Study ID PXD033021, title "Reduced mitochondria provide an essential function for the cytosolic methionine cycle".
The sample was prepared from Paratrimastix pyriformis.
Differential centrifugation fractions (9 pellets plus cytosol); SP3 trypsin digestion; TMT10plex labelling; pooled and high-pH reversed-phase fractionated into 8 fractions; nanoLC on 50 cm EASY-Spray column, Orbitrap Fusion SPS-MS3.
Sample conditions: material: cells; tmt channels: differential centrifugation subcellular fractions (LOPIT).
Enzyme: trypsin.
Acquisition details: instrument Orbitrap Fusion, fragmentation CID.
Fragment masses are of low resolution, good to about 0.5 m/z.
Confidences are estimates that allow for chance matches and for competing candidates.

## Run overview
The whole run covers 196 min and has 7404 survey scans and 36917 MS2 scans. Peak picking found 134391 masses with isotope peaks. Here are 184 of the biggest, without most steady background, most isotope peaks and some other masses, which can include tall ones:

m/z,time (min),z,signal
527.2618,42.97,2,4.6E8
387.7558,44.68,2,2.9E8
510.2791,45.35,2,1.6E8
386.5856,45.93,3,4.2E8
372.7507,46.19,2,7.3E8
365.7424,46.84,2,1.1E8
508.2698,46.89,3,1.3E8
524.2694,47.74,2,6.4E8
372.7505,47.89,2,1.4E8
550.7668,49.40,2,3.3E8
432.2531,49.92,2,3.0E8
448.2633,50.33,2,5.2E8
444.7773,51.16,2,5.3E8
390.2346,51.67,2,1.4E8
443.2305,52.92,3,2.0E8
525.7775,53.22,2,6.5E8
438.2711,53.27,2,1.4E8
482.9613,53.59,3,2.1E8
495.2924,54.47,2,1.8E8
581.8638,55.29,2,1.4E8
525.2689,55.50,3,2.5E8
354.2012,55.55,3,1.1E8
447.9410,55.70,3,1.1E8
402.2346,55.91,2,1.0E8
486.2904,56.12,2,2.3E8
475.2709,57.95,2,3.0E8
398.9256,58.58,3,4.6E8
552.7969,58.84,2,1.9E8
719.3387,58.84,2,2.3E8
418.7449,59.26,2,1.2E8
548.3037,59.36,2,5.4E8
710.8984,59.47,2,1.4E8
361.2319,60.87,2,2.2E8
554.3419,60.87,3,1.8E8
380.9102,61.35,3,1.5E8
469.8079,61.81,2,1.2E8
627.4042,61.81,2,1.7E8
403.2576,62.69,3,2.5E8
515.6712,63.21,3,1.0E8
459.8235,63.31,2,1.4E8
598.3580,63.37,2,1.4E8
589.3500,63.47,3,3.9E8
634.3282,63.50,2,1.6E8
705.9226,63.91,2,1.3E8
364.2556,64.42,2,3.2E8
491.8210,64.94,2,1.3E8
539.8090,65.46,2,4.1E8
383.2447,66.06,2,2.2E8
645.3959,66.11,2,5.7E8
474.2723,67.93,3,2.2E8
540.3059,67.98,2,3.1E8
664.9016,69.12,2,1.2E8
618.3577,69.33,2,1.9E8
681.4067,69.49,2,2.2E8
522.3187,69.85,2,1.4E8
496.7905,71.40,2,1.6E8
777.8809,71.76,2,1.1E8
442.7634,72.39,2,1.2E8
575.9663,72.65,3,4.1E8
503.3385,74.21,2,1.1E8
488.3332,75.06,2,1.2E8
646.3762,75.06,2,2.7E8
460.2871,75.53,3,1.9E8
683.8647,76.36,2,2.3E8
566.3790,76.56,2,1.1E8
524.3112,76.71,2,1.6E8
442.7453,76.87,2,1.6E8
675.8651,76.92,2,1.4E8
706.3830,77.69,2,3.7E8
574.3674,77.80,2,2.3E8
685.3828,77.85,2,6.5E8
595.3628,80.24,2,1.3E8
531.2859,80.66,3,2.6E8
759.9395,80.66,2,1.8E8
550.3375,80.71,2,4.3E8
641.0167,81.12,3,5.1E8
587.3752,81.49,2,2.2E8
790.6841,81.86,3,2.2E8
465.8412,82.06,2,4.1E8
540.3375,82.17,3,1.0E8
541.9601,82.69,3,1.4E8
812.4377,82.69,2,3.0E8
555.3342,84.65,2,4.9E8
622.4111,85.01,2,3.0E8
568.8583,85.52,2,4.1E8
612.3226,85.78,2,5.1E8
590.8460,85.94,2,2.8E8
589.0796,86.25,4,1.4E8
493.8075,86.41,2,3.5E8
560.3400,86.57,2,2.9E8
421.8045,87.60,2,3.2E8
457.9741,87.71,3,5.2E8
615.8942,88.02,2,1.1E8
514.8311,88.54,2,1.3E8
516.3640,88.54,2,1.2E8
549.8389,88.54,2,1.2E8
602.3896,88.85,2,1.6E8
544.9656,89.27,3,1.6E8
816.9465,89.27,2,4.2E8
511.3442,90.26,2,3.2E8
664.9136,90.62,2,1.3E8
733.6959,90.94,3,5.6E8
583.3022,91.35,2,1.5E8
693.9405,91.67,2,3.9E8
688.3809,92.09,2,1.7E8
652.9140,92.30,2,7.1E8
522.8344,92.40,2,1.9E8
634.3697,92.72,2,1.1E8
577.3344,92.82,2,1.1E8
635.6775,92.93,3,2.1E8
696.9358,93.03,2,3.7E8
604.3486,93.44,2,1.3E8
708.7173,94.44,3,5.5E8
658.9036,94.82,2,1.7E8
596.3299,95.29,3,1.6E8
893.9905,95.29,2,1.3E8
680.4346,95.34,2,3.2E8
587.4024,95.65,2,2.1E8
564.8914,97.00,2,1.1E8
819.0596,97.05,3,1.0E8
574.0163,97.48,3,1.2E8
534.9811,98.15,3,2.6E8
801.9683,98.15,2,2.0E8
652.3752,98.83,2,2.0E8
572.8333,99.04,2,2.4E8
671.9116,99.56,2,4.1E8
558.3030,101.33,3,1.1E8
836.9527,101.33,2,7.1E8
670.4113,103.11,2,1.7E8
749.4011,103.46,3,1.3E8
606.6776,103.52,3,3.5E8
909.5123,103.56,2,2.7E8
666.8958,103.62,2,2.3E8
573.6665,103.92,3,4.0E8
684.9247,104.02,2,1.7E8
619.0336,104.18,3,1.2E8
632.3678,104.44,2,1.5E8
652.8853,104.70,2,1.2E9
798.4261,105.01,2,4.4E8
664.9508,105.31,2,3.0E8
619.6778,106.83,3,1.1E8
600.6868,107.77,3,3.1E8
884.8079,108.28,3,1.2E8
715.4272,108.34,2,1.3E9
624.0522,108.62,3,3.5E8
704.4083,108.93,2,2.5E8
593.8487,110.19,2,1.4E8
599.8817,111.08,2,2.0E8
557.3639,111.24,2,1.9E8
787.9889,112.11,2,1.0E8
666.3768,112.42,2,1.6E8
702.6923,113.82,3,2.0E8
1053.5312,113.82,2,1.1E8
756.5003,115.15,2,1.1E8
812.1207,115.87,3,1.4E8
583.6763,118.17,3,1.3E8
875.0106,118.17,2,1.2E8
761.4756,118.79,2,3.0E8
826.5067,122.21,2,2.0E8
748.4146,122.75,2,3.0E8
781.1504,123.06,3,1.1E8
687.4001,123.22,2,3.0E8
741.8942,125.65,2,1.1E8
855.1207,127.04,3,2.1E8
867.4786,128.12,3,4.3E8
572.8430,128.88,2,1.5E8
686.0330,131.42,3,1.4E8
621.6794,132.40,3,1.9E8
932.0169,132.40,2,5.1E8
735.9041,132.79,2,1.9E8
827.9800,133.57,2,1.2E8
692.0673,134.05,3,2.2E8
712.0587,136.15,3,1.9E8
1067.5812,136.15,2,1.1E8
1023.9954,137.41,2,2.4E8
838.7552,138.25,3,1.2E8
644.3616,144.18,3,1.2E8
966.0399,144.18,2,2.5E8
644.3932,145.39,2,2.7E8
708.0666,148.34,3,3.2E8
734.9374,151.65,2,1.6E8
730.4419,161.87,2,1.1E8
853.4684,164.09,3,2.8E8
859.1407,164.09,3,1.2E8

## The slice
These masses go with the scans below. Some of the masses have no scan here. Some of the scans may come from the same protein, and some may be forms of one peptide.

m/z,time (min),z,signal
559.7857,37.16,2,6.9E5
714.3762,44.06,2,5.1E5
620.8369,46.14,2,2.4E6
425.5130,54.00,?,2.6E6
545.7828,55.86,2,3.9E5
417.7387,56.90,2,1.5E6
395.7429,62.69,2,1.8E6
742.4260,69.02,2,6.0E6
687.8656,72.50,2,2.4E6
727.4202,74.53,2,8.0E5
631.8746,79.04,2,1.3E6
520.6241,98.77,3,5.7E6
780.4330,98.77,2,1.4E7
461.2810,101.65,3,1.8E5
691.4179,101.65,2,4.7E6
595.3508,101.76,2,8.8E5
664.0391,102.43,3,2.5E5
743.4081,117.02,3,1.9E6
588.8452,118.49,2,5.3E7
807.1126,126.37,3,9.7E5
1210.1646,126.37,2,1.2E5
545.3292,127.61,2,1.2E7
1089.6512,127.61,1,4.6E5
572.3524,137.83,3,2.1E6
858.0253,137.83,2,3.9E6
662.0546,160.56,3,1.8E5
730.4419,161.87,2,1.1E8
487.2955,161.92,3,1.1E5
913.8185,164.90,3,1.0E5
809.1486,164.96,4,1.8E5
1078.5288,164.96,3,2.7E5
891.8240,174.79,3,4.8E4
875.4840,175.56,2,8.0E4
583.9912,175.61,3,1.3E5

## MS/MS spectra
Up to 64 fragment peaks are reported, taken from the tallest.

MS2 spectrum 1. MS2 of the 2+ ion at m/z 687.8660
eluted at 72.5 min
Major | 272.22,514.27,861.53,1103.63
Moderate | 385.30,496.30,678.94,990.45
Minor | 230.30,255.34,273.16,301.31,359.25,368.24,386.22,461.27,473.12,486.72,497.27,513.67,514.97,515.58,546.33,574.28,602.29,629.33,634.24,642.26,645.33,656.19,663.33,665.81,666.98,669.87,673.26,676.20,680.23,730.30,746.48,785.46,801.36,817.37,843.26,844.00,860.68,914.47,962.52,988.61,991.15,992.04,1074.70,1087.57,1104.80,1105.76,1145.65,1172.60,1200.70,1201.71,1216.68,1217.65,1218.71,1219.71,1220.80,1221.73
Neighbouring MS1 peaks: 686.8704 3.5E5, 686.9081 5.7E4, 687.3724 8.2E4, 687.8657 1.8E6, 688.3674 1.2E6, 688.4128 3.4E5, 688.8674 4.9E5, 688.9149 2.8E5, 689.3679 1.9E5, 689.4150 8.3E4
Interpreted peaks: 385.30 -> y3, 514.27 -> y4, 730.30 -> y6, 801.36 -> y7, 914.47 -> y8, 1074.70 -> y9, 301.31 -> b1, 461.27 -> b2, 574.28 -> b3, 645.33 -> b4, 746.48 -> b5, 861.53 -> b6, 990.45 -> b7, 1200.70 -> b9, 368.24 -> y3-NH3, 496.30 -> y4-H2O, 546.33 -> a3, 962.52 -> a7, 678.94 -> parent-H2O++, 386.22 -> y3 isotope, 1201.71 -> b9 isotope
Ranked matches:
  [TMT6plex]-AC[Carbamidomethyl]LATDEPIR (confident)
From: Nucleolar 27S pre-rRNA processing Urb2/Npa2 C-terminal domain-containing protein (PAPYR_2978, A0ABQ8USQ2)

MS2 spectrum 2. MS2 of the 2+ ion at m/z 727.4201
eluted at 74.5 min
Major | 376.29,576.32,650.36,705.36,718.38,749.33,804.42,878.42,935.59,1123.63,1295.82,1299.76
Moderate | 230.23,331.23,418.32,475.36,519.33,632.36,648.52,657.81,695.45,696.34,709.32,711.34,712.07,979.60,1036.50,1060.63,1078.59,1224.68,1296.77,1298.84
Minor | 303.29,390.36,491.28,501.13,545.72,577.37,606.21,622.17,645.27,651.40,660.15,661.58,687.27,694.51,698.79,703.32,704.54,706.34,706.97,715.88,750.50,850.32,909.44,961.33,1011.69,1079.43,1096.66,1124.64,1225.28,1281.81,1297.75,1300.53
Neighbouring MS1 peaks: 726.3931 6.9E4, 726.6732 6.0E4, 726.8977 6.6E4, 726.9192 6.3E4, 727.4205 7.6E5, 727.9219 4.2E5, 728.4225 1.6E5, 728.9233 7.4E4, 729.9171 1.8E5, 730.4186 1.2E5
Interpreted peaks: 376.29 -> y1, 475.36 -> y2, 576.32 -> y3, 705.36 -> y4, 804.42 -> y5, 935.59 -> y6, 1036.50 -> y7, 1123.63 -> y8, 331.23 -> b1, 418.32 -> b2, 519.33 -> b3, 650.36 -> b4, 749.33 -> b5, 878.42 -> b6, 979.60 -> b7, 1078.59 -> b8, 632.36 -> b4-H2O, 1060.63 -> b8-H2O, 303.29 -> a1, 390.36 -> a2, 491.28 -> a3, 718.38 -> parent-H2O++, 577.37 -> y3 isotope, 651.40 -> b4 isotope, 706.34 -> y4 isotope, 750.50 -> b5 isotope, 1079.43 -> b8 isotope, 1124.64 -> y8 isotope
Ranked matches:
  [TMT6plex]-TSTMVETVK[TMT6plex] (confident)
From: Histone H2A (PAPYR_2295, A0ABQ8UQ26)

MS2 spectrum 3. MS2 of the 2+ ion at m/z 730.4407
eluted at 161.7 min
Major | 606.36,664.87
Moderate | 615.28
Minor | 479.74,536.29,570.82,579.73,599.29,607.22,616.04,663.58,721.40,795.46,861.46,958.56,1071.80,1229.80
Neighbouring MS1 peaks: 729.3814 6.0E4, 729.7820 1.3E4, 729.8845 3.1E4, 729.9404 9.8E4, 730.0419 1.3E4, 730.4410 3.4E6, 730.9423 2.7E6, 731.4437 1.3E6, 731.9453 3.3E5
Interpreted peaks: 599.29 -> b5, 795.46 -> b7, 958.56 -> b8, 1071.80 -> b9, 1229.80 -> b11
Ranked matches:
  [TMT6plex]-IGAGAPVYLSAVL (probable)
From: Histone H2A (PAPYR_2295, A0ABQ8UQ26)

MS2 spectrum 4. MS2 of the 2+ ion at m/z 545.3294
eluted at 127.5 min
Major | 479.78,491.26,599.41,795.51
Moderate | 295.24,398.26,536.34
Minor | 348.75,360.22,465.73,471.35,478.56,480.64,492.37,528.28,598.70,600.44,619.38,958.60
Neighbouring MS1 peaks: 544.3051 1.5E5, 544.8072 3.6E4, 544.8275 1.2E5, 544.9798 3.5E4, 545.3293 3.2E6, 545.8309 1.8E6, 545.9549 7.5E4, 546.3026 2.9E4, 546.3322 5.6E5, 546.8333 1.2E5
Compared with scan 3, this peptide measures about 370.22 Da lighter. The peaks in common include that scan's b5, b7 and b8.
Interpreted peaks: 295.24 -> y2, 491.26 -> y4, 619.38 -> y6, 471.35 -> b3, 528.28 -> b4, 599.41 -> b5, 795.51 -> b7, 958.60 -> b8, 536.34 -> parent-H2O++, 492.37 -> y4 isotope, 600.44 -> b5 isotope
Ranked matches:
  [TMT6plex]-IGAGAPVYL (confident)
From: Histone H2A (PAPYR_2295, A0ABQ8UQ26)

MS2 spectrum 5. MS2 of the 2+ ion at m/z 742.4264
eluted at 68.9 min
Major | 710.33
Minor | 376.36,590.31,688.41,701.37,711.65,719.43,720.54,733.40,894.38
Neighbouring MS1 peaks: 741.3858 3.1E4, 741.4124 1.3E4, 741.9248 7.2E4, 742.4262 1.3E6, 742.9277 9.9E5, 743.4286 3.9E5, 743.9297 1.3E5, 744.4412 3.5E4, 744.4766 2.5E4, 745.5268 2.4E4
Interpreted peaks: 590.31 -> y3, 894.38 -> b6, 701.37 -> y4-H2O, 733.40 -> parent-H2O++
Ranked matches:
  [TMT6plex]-TSTM[Oxidation]VETLK[TMT6plex] (probable)
From: a variant or close relative of Histone H2A (PAPYR_2295, A0ABQ8UQ26)

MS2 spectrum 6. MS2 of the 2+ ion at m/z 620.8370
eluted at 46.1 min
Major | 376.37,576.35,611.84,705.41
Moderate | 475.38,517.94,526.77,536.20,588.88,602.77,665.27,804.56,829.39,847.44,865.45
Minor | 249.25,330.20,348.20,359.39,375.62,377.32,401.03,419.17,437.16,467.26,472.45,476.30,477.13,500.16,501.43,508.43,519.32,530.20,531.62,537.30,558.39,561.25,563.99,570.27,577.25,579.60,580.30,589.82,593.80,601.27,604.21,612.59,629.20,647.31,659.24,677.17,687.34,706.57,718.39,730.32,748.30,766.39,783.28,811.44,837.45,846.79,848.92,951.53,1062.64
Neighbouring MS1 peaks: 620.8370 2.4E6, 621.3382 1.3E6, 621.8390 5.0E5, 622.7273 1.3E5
Against scan 2, this peptide measures about 213.17 Da lighter. Shared peaks include that scan's y1, y2, y3, y4 and y5. Moved by the same mass: that scan's b4 to 437.16, b5 to 536.20, b6 to 665.27, b7 to 766.39, b8 to 865.45.
Interpreted peaks: 376.37 -> y1, 475.38 -> y2, 576.35 -> y3, 705.41 -> y4, 804.56 -> y5, 951.53 -> y6, 526.77 -> y7++, 437.16 -> b4, 536.20 -> b5, 665.27 -> b6, 766.39 -> b7, 865.45 -> b8, 687.34 -> y4-H2O, 517.94 -> y7-H2O++, 419.17 -> b4-H2O, 647.31 -> b6-H2O, 748.30 -> b7-H2O, 847.44 -> b8-H2O, 611.84 -> parent-H2O++, 377.32 -> y1 isotope, 537.30 -> b5 isotope, 577.25 -> y3 isotope, 706.57 -> y4 isotope
Ranked matches:
  TSTM[Oxidation]VETVK[TMT6plex] (confident)
From: Histone H2A (PAPYR_2295, A0ABQ8UQ26)

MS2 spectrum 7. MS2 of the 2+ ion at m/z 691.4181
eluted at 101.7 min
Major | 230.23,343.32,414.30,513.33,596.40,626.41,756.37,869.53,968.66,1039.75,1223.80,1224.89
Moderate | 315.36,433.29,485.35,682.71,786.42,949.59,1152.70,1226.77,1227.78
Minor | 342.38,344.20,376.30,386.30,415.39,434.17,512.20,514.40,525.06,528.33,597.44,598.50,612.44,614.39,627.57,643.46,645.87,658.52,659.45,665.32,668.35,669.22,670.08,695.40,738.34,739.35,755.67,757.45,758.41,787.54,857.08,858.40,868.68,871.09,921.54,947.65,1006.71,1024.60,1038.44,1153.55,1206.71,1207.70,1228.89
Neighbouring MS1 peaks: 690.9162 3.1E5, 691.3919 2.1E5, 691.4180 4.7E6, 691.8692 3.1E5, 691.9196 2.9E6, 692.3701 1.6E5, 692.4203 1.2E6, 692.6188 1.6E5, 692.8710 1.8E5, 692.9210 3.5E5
Interpreted peaks: 376.30 -> y1, 433.29 -> y2, 596.40 -> y3, 756.37 -> y4, 869.53 -> y5, 968.66 -> y6, 1039.75 -> y7, 343.32 -> b1, 414.30 -> b2, 513.33 -> b3, 626.41 -> b4, 786.42 -> b5, 949.59 -> b6, 1006.71 -> b7, 739.35 -> y4-NH3, 315.36 -> a1, 386.30 -> a2, 485.35 -> a3, 598.50 -> a4, 921.54 -> a6, 682.71 -> parent-H2O++, 434.17 -> y2 isotope, 514.40 -> b3 isotope, 597.44 -> y3 isotope, 627.57 -> b4 isotope, 757.45 -> y4 isotope, 787.54 -> b5 isotope
Ranked matches:
  [TMT6plex]-LAVIC[Carbamidomethyl]YGK[TMT6plex] (confident)
From: Uncharacterized protein (PAPYR_7429, A0ABQ8UD02)

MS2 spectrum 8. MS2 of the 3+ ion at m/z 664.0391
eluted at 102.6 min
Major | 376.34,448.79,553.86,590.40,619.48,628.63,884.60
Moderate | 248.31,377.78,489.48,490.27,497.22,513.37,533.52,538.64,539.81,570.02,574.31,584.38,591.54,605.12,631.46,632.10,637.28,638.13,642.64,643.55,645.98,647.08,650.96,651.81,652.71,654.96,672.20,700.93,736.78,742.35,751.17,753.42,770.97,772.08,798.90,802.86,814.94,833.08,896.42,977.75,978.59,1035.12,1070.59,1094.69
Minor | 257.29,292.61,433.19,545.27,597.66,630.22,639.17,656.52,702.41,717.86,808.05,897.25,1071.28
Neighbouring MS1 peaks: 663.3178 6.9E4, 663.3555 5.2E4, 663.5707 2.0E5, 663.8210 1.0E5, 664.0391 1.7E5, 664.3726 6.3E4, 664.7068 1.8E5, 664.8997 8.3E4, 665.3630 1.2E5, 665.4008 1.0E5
Interpreted peaks: 376.34 -> y1, 489.48 -> y2, 590.40 -> y3, 753.42 -> y4, 884.60 -> y5, 1094.69 -> y7, 605.12 -> y8++, 574.31 -> b3, 896.42 -> b6, 448.79 -> b6++, 497.22 -> b7++, 553.86 -> b8++, 619.48 -> b9++, 700.93 -> b10++, 808.05 -> b12++, 591.54 -> y3 isotope, 897.25 -> b6 isotope
Ranked matches:
  [TMT6plex]-ALC[Carbamidomethyl]AHNPLMYTLK[TMT6plex] (confident)
From: Uncharacterized protein (PAPYR_3089, A0ABQ8URW2)

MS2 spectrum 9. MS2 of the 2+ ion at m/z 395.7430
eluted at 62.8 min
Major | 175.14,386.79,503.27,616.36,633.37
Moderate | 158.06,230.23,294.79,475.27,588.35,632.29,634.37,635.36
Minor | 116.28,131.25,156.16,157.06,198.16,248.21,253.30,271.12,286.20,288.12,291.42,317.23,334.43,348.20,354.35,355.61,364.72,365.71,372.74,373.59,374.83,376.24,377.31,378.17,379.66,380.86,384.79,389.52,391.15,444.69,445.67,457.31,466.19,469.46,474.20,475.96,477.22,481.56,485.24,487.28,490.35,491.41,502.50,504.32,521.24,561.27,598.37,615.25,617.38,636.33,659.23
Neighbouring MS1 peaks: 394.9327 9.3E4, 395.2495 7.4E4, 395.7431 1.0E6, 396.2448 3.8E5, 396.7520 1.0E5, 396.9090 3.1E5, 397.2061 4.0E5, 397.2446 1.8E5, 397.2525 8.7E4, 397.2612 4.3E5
Interpreted peaks: -
Ranked matches: no peptide assigned

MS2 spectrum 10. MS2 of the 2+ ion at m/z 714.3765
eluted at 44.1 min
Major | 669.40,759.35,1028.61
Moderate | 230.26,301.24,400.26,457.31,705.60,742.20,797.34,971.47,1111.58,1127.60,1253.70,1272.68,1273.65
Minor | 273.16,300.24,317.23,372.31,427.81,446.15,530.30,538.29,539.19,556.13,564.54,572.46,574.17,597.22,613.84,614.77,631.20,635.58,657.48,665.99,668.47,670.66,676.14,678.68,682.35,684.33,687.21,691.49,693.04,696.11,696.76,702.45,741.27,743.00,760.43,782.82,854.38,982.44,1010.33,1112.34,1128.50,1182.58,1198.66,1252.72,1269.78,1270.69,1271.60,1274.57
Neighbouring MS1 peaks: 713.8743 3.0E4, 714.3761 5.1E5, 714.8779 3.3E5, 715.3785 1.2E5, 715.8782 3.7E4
Interpreted peaks: 317.23 -> y3, 446.15 -> y4, 574.17 -> y5, 631.20 -> y6, 759.35 -> y7, 971.47 -> y9, 1028.61 -> y10, 1127.60 -> y11, 564.54 -> y11++, 301.24 -> b1, 400.26 -> b2, 457.31 -> b3, 669.40 -> b5, 797.34 -> b6, 854.38 -> b7, 982.44 -> b8, 1111.58 -> b9, 1182.58 -> b10, 1253.70 -> b11, 300.24 -> y3-NH3, 273.16 -> a1, 372.31 -> a2, 705.60 -> parent-H2O++, 760.43 -> y7 isotope, 1128.50 -> y11 isotope
Ranked matches:
  [TMT6plex]-AVGPDQGQEAAR (confident)
From: Nucleolar 27S pre-rRNA processing Urb2/Npa2 C-terminal domain-containing protein (PAPYR_2978, A0ABQ8USQ2)

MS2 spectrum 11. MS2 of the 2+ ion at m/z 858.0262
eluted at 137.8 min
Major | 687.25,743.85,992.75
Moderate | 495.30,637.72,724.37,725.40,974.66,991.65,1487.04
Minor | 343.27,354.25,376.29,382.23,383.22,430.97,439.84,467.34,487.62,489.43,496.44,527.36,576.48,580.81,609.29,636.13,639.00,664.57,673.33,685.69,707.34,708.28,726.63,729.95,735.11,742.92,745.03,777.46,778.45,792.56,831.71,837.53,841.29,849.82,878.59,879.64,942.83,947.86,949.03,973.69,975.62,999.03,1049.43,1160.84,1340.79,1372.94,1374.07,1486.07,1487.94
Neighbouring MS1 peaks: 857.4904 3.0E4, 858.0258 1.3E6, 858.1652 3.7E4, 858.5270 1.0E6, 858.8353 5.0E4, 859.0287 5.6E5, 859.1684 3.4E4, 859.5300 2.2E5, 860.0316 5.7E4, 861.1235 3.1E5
Interpreted peaks: 724.37 -> y8, 527.36 -> b3, 664.57 -> b4, 777.46 -> b5, 878.59 -> b6, 991.65 -> b7, 637.72 -> b11++, 1486.07 -> b13, 743.85 -> b13++, 707.34 -> y8-NH3, 973.69 -> b7-H2O, 974.66 -> b7-NH3, 687.25 -> y14++ or b12++, 708.28 -> y8-NH3 isotope, 975.62 -> b7-NH3 isotope
Ranked matches:
  [TMT6plex]-LLAHITIPAGGVLPN (confident)
From: Histone H2A (PAPYR_2295, A0ABQ8UQ26)

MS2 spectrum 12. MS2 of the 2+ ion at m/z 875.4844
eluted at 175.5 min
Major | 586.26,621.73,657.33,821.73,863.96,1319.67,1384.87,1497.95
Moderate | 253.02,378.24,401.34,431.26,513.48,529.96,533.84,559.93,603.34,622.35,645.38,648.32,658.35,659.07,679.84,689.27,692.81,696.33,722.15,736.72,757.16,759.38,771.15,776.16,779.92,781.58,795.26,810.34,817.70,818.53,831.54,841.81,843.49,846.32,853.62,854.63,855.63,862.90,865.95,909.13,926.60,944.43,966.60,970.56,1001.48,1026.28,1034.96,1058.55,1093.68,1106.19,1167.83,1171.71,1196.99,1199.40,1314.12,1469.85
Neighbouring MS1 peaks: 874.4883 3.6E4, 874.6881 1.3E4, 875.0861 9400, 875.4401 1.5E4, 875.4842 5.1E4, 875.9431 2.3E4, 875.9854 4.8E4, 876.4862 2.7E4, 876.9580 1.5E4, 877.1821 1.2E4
Interpreted peaks: 253.02 -> y2, 759.38 -> b5, 1001.48 -> b7, 1058.55 -> b8, 1171.71 -> b9, 1384.87 -> b12, 1497.95 -> b13, 854.63 -> b6-H2O, 855.63 -> b6-H2O isotope
Ranked matches:
  [TMT6plex]-DLAETLEGLAAALPH (confident)
From: Nucleolar 27S pre-rRNA processing Urb2/Npa2 C-terminal domain-containing protein (PAPYR_2978, A0ABQ8USQ2)

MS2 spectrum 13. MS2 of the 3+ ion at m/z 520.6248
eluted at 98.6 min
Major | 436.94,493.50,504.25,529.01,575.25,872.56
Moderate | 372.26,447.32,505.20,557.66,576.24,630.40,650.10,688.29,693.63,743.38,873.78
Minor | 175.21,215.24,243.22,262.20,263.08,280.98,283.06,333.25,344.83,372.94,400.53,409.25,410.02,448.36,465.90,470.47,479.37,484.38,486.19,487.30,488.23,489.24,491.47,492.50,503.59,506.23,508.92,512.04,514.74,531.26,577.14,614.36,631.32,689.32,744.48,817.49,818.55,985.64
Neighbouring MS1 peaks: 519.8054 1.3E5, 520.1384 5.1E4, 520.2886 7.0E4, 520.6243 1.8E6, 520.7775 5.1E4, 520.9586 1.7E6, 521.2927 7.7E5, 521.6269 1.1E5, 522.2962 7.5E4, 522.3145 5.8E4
Interpreted peaks: 175.21 -> y1, 262.20 -> y2, 333.25 -> y3, 447.32 -> y4, 504.25 -> y5, 575.25 -> y6, 688.29 -> y7, 344.83 -> y7++, 817.49 -> y8, 409.25 -> y8++, 465.90 -> y9++, 531.26 -> b3, 630.40 -> b4, 743.38 -> b5, 372.26 -> b5++, 872.56 -> b6, 436.94 -> b6++, 985.64 -> b7, 493.50 -> b7++, 529.01 -> b8++, 557.66 -> b9++, 614.36 -> b10++, 650.10 -> b11++, 693.63 -> b12++, 487.30 -> y5-NH3, 484.38 -> b7-H2O++, 514.74 -> parent-H2O+++, 448.36 -> y4 isotope, 488.23 -> y5-NH3 isotope, 505.20 -> y5 isotope, 576.24 -> y6 isotope, 631.32 -> b4 isotope, 689.32 -> y7 isotope, 744.48 -> b5 isotope, 818.55 -> y8 isotope
Ranked matches:
  [TMT6plex]-TAEVLELAGNASR (confident)
From: Histone H2A (PAPYR_2295, A0ABQ8UQ26)

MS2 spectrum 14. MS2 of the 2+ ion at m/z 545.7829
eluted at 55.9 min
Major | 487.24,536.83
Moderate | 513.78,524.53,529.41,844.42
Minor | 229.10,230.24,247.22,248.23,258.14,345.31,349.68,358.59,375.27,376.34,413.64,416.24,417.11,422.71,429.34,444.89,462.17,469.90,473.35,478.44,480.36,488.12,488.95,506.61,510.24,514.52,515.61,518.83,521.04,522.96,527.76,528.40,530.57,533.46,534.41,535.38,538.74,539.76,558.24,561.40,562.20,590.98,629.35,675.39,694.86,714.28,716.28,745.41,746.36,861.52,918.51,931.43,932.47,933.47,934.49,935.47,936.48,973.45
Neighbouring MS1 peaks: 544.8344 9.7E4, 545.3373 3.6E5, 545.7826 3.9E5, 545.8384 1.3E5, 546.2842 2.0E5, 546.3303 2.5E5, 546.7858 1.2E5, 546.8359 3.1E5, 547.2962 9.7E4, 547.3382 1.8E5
Interpreted peaks: 247.22 -> y2, 375.27 -> y3, 462.17 -> y4, 429.34 -> b3, 558.24 -> b4, 629.35 -> b5, 844.42 -> b7, 973.45 -> b8, 229.10 -> y2-H2O, 536.83 -> parent-H2O++
Ranked matches:
  [TMT6plex]-GAAEASQEV (confident)
From: Histone H2A (PAPYR_2295, A0ABQ8UQ26)

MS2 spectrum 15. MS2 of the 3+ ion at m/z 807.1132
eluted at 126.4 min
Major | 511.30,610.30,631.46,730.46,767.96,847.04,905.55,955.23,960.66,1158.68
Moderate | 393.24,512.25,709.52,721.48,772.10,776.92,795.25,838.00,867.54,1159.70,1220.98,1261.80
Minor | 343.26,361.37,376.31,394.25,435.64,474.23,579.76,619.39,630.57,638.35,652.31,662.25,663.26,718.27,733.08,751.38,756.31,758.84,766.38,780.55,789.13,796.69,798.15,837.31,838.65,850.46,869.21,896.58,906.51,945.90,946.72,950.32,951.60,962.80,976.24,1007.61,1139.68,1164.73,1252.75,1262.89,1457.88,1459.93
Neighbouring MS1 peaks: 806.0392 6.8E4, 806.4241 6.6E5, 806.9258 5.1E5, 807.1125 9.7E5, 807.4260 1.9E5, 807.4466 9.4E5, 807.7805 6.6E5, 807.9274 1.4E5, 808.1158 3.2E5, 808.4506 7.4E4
Interpreted peaks: 343.26 -> y3, 511.30 -> y5, 610.30 -> y6, 709.52 -> y7, 780.55 -> y8, 867.54 -> y9, 1164.73 -> y12, 1261.80 -> y13, 631.46 -> y13++, 1459.93 -> y15, 730.46 -> y15++, 1158.68 -> b9, 579.76 -> b9++, 776.92 -> b13++, 905.55 -> b16++, 955.23 -> b17++, 721.48 -> y15-H2O++, 767.96 -> b13-H2O++, 847.04 -> b15-H2O++, 896.58 -> b16-H2O++, 512.25 -> y5 isotope, 1159.70 -> b9 isotope, 1262.89 -> y13 isotope
Ranked matches:
  [TMT6plex]-GLTEGC[Carbamidomethyl]LPTPPTVSAVVPAPAR (confident)
From: Nucleolar 27S pre-rRNA processing Urb2/Npa2 C-terminal domain-containing protein (PAPYR_2978, A0ABQ8USQ2)

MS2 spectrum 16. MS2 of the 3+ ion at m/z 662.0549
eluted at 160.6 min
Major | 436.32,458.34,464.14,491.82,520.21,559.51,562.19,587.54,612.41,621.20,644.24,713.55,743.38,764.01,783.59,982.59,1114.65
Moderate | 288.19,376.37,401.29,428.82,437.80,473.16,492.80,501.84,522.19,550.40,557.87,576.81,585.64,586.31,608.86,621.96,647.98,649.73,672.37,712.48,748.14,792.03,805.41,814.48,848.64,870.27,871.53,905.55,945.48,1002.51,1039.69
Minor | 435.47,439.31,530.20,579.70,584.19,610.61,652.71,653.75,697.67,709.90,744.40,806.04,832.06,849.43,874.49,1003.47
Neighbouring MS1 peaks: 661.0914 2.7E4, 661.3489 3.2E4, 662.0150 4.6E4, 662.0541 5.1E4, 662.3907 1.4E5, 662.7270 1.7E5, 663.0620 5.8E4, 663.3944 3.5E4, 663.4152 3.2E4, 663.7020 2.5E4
Interpreted peaks: 288.19 -> y2, 401.29 -> y3, 458.34 -> y4, 672.37 -> y6, 743.38 -> y7, 814.48 -> y8, 982.59 -> y10, 491.82 -> y10++, 1039.69 -> y11, 520.21 -> y11++, 587.54 -> b3, 874.49 -> b6, 945.48 -> b7, 1002.51 -> b8, 550.40 -> b9++, 621.20 -> b11++, 713.55 -> b13++, 764.01 -> b14++, 905.55 -> b17++, 612.41 -> b11-H2O++, 647.98 -> b12-H2O++, 783.59 -> b15-H2O++, 559.51 -> y5 or a3, 744.40 -> y7 isotope, 1003.47 -> b8 isotope
Ranked matches:
  [TMT6plex]-MLLADTAGPAAAITGLLR (confident)
From: Nucleolar 27S pre-rRNA processing Urb2/Npa2 C-terminal domain-containing protein (PAPYR_2978, A0ABQ8USQ2)

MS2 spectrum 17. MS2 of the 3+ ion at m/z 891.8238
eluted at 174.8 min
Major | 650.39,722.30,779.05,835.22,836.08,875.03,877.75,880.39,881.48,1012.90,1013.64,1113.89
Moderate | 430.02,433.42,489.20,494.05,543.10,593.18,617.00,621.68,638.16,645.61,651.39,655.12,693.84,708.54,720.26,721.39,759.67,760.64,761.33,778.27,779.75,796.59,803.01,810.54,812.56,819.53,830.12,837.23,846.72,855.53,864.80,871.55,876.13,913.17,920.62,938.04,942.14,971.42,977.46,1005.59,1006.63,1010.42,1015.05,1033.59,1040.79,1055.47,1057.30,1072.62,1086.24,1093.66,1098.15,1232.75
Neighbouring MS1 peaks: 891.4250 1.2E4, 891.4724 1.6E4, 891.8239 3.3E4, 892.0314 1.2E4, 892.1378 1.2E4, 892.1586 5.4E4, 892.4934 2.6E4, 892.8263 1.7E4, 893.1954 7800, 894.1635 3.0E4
Interpreted peaks: -
Ranked matches: unidentified

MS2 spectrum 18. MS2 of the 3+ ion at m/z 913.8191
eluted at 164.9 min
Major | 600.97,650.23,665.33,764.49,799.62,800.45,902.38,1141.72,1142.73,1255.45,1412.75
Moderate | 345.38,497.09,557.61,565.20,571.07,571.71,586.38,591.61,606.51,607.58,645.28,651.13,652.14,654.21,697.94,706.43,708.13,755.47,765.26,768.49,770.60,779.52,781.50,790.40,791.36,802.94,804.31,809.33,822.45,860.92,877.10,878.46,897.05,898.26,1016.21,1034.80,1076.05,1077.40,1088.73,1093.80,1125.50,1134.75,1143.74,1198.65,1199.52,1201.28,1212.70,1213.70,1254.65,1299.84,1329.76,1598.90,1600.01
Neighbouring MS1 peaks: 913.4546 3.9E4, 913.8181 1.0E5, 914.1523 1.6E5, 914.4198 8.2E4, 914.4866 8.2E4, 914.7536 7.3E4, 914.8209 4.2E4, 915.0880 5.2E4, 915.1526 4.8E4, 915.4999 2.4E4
Interpreted peaks: 345.38 -> y3, 586.38 -> y6, 1141.72 -> y11, 1212.70 -> y12, 770.60 -> y15++, 1034.80 -> y21++, 600.97 -> b10++, 1299.84 -> b11, 708.13 -> b12++, 764.49 -> b13++, 1598.90 -> b14, 799.62 -> b14++, 898.26 -> b16++, 1077.40 -> b19++, 1254.65 -> b23++, 768.49 -> y8-NH3, 755.47 -> b13-H2O++, 1142.73 -> y11 isotope, 1213.70 -> y12 isotope
Ranked matches:
  [TMT6plex]-SLELMDGPGAVDLAPVC[Carbamidomethyl]QALGAIGR (probable)
From: Nucleolar 27S pre-rRNA processing Urb2/Npa2 C-terminal domain-containing protein (PAPYR_2978, A0ABQ8USQ2)

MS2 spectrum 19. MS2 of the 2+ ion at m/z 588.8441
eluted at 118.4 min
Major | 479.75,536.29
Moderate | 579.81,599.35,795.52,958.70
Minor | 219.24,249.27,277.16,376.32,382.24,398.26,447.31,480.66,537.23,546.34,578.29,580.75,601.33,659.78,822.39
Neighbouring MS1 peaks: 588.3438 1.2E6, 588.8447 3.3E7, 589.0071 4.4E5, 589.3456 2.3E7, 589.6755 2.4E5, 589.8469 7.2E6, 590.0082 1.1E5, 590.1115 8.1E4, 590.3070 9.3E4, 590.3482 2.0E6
Against scan 4, this peptide measures about 87.03 Da heavier. The peaks in common include that scan's b5, b7 and b8. Moved by the same mass: that scan's y4 to 578.29 (y5 here).
Interpreted peaks: 219.24 -> y2, 578.29 -> y5, 599.35 -> b5, 795.52 -> b7, 958.70 -> b8, 579.81 -> parent-H2O++
Ranked matches:
  [TMT6plex]-IGAGAPVYLS (likely)
From: Histone H2A (PAPYR_2295, A0ABQ8UQ26), if the peptide is right

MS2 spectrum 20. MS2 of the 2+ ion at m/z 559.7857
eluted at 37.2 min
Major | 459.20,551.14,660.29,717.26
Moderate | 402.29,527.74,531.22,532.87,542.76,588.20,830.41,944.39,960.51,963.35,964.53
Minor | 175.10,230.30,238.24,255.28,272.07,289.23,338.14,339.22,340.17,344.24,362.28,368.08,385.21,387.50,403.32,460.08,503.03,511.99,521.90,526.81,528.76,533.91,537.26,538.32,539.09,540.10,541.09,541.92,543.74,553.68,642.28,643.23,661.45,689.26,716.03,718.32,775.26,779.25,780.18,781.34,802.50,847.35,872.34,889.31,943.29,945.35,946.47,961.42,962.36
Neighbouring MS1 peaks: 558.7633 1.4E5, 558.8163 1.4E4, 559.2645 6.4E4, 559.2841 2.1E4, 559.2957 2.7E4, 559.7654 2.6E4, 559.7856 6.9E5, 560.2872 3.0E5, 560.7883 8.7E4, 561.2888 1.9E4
Interpreted peaks: 175.10 -> y1, 289.23 -> y2, 402.29 -> y3, 531.22 -> y4, 660.29 -> y5, 775.26 -> y6, 344.24 -> b1, 459.20 -> b2, 588.20 -> b3, 717.26 -> b4, 830.41 -> b5, 944.39 -> b6, 272.07 -> y2-NH3, 385.21 -> y3-NH3, 642.28 -> y5-H2O, 689.26 -> a4, 551.14 -> parent-H2O++, 403.32 -> y3 isotope, 460.08 -> b2 isotope, 661.45 -> y5 isotope, 718.32 -> b4 isotope, 945.35 -> b6 isotope
Ranked matches:
  [TMT6plex]-NDEELNR (confident)
From: Histone H2A (PAPYR_2295, A0ABQ8UQ26)

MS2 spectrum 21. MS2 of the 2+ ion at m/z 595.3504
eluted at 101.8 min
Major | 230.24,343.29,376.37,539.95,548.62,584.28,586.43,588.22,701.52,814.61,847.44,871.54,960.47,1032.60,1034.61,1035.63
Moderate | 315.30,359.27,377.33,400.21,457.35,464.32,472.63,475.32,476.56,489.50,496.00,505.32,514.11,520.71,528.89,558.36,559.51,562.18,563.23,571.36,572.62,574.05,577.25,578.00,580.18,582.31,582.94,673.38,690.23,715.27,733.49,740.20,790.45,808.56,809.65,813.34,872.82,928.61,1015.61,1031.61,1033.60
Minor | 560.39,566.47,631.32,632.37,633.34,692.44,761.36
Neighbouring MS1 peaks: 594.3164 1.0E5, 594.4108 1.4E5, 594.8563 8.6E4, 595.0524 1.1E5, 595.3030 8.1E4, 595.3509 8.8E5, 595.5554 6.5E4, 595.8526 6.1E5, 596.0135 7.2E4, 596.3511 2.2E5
Interpreted peaks: 376.37 -> y4, 489.50 -> y5, 733.49 -> y7, 790.45 -> y8, 847.44 -> y9, 343.29 -> b1, 400.21 -> b2, 457.35 -> b3, 588.22 -> b4, 701.52 -> b5, 814.61 -> b6, 871.54 -> b7, 928.61 -> b8, 1015.61 -> b9, 315.30 -> a1, 586.43 -> parent-H2O++, 377.33 -> y4 isotope
Ranked matches:
  [TMT6plex]-LGGMLLGGSR (confident)
From: Nucleolar 27S pre-rRNA processing Urb2/Npa2 C-terminal domain-containing protein (PAPYR_2978, A0ABQ8USQ2)

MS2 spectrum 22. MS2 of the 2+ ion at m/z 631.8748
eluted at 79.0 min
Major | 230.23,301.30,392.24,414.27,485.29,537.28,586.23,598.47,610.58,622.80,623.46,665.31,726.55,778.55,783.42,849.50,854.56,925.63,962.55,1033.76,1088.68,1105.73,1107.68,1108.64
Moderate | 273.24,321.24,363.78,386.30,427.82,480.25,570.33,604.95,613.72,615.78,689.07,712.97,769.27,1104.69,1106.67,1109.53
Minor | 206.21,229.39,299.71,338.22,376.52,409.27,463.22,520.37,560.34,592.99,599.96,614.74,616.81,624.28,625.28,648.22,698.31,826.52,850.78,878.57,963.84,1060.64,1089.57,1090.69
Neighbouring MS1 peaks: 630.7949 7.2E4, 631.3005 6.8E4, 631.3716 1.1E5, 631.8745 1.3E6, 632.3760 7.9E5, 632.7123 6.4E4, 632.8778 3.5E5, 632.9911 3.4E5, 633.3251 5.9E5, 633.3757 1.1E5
Interpreted peaks: 338.22 -> y2, 409.27 -> y3, 480.25 -> y4, 537.28 -> y5, 665.31 -> y6, 778.55 -> y7, 849.50 -> y8, 962.55 -> y9, 301.30 -> b1, 414.27 -> b2, 485.29 -> b3, 598.47 -> b4, 726.55 -> b5, 783.42 -> b6, 854.56 -> b7, 925.63 -> b8, 1088.68 -> b9, 321.24 -> y2-NH3, 463.22 -> y4-NH3, 520.37 -> y5-NH3, 273.24 -> a1, 386.30 -> a2, 826.52 -> a7, 1060.64 -> a9, 622.80 -> parent-H2O++, 1089.57 -> b9 isotope
Ranked matches:
  [TMT6plex]-ALALQGAAYR (confident)
From: Nucleolar 27S pre-rRNA processing Urb2/Npa2 C-terminal domain-containing protein (PAPYR_2978, A0ABQ8USQ2)

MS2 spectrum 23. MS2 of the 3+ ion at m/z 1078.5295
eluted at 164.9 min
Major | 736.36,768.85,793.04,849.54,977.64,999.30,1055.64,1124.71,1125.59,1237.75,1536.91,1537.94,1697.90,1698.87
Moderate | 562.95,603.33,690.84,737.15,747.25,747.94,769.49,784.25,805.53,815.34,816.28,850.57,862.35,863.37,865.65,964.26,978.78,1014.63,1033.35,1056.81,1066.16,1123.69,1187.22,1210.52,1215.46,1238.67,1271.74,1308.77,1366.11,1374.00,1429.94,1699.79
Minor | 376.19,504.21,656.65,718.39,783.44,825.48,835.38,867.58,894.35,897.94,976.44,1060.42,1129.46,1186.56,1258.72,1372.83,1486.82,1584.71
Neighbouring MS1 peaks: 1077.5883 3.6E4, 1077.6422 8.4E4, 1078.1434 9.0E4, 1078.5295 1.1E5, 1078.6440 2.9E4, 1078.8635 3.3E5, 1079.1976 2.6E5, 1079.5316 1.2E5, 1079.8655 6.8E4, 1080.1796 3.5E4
Interpreted peaks: 805.53 -> y5, 977.64 -> y7, 1124.71 -> y8, 562.95 -> y8++, 1237.75 -> y9, 1308.77 -> y10, 1536.91 -> y12, 768.85 -> y12++, 825.48 -> y13++, 865.65 -> b5, 656.65 -> b9++, 736.36 -> b10++, 1584.71 -> b11, 793.04 -> b11++, 1697.90 -> b12, 849.54 -> b12++, 897.94 -> b13++, 999.30 -> b15++, 1055.64 -> b16++, 1129.46 -> b17++, 1186.56 -> b18++, 1215.46 -> b19++, 1366.11 -> b22++, 1429.94 -> b23++, 1258.72 -> y20++ or b20++, 978.78 -> y7 isotope, 1125.59 -> y8 isotope, 1238.67 -> y9 isotope, 1537.94 -> y12 isotope, 1698.87 -> b12 isotope
Ranked matches:
  [TMT6plex]-HFFGFTDDDC[Carbamidomethyl]LLPMAIFN[Deamidated]GSDVQK[TMT6plex] (confident)
From: Calponin-homology (CH) domain-containing protein (PAPYR_2398, A0ABQ8UUW7)

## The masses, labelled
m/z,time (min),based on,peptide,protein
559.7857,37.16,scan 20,[TMT6plex]-NDEELNR,Histone H2A (A0ABQ8UQ26)
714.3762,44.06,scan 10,[TMT6plex]-AVGPDQGQEAAR,Nucleolar 27S pre-rRNA processing Urb2/Npa2 C-terminal domain-containing protein (A0ABQ8USQ2)
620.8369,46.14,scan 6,TSTM[Oxidation]VETVK[TMT6plex],Histone H2A (A0ABQ8UQ26)
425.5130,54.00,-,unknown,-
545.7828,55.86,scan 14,[TMT6plex]-GAAEASQEV,Histone H2A (A0ABQ8UQ26)
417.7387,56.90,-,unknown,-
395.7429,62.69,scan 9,unknown,-
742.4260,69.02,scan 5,[TMT6plex]-TSTM[Oxidation]VETLK[TMT6plex],a variant or close relative of Histone H2A (A0ABQ8UQ26)
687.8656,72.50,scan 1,[TMT6plex]-AC[Carbamidomethyl]LATDEPIR,Nucleolar 27S pre-rRNA processing Urb2/Npa2 C-terminal domain-containing protein (A0ABQ8USQ2)
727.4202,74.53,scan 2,[TMT6plex]-TSTMVETVK[TMT6plex],Histone H2A (A0ABQ8UQ26)
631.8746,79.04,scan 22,[TMT6plex]-ALALQGAAYR,Nucleolar 27S pre-rRNA processing Urb2/Npa2 C-terminal domain-containing protein (A0ABQ8USQ2)
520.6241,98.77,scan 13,[TMT6plex]-TAEVLELAGNASR,Histone H2A (A0ABQ8UQ26)
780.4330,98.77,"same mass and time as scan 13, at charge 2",[TMT6plex]-TAEVLELAGNASR,Histone H2A (A0ABQ8UQ26)
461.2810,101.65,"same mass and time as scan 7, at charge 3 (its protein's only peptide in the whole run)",[TMT6plex]-LAVIC[Carbamidomethyl]YGK[TMT6plex],Uncharacterized protein (A0ABQ8UD02) (rests on one peptide)
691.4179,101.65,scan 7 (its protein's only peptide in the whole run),[TMT6plex]-LAVIC[Carbamidomethyl]YGK[TMT6plex],Uncharacterized protein (A0ABQ8UD02) (rests on one peptide)
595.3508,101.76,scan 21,[TMT6plex]-LGGMLLGGSR,Nucleolar 27S pre-rRNA processing Urb2/Npa2 C-terminal domain-containing protein (A0ABQ8USQ2)
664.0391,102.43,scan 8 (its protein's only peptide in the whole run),[TMT6plex]-ALC[Carbamidomethyl]AHNPLMYTLK[TMT6plex],Uncharacterized protein (A0ABQ8URW2) (rests on one peptide)
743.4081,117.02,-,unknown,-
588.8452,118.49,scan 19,[TMT6plex]-IGAGAPVYLS (uncertain),"Histone H2A (A0ABQ8UQ26), if the peptide is right"
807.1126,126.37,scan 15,[TMT6plex]-GLTEGC[Carbamidomethyl]LPTPPTVSAVVPAPAR,Nucleolar 27S pre-rRNA processing Urb2/Npa2 C-terminal domain-containing protein (A0ABQ8USQ2)
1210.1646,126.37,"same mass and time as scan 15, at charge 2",[TMT6plex]-GLTEGC[Carbamidomethyl]LPTPPTVSAVVPAPAR,Nucleolar 27S pre-rRNA processing Urb2/Npa2 C-terminal domain-containing protein (A0ABQ8USQ2)
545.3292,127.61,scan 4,[TMT6plex]-IGAGAPVYL,Histone H2A (A0ABQ8UQ26)
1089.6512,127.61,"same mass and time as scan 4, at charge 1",[TMT6plex]-IGAGAPVYL,Histone H2A (A0ABQ8UQ26)
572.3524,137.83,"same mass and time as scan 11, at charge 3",[TMT6plex]-LLAHITIPAGGVLPN,Histone H2A (A0ABQ8UQ26)
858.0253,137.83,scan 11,[TMT6plex]-LLAHITIPAGGVLPN,Histone H2A (A0ABQ8UQ26)
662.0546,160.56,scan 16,[TMT6plex]-MLLADTAGPAAAITGLLR,Nucleolar 27S pre-rRNA processing Urb2/Npa2 C-terminal domain-containing protein (A0ABQ8USQ2)
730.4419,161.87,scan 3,[TMT6plex]-IGAGAPVYLSAVL,Histone H2A (A0ABQ8UQ26)
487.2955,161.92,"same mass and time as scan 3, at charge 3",[TMT6plex]-IGAGAPVYLSAVL,Histone H2A (A0ABQ8UQ26)
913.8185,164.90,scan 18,[TMT6plex]-SLELMDGPGAVDLAPVC[Carbamidomethyl]QALGAIGR,Nucleolar 27S pre-rRNA processing Urb2/Npa2 C-terminal domain-containing protein (A0ABQ8USQ2)
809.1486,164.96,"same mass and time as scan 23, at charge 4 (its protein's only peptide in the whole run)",[TMT6plex]-HFFGFTDDDC[Carbamidomethyl]LLPMAIFN[Deamidated]GSDVQK[TMT6plex],Calponin-homology (CH) domain-containing protein (A0ABQ8UUW7) (rests on one peptide)
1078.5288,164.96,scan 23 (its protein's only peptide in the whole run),[TMT6plex]-HFFGFTDDDC[Carbamidomethyl]LLPMAIFN[Deamidated]GSDVQK[TMT6plex],Calponin-homology (CH) domain-containing protein (A0ABQ8UUW7) (rests on one peptide)
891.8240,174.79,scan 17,unknown,-
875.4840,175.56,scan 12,[TMT6plex]-DLAETLEGLAAALPH,Nucleolar 27S pre-rRNA processing Urb2/Npa2 C-terminal domain-containing protein (A0ABQ8USQ2)
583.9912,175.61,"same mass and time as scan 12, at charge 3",[TMT6plex]-DLAETLEGLAAALPH,Nucleolar 27S pre-rRNA processing Urb2/Npa2 C-terminal domain-containing protein (A0ABQ8USQ2)

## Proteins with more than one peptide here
- Scans 1, 10, 12, 15, 16, 18, 21 and 22: 8 peptides of Nucleolar 27S pre-rRNA processing Urb2/Npa2 C-terminal domain-containing protein (PAPYR_2978, A0ABQ8USQ2). These scans cover residues 389-408, 520-544, 560-577, 942-956, 1148-1157, 1223-1244 and 1390-1401 of its 1858 residues.
- Scans 2, 3, 4, 5, 6, 11, 13, 14 and 20: 8 peptides of Histone H2A (PAPYR_2295, A0ABQ8UQ26) or of its close relatives. Scan 19 may belong here too.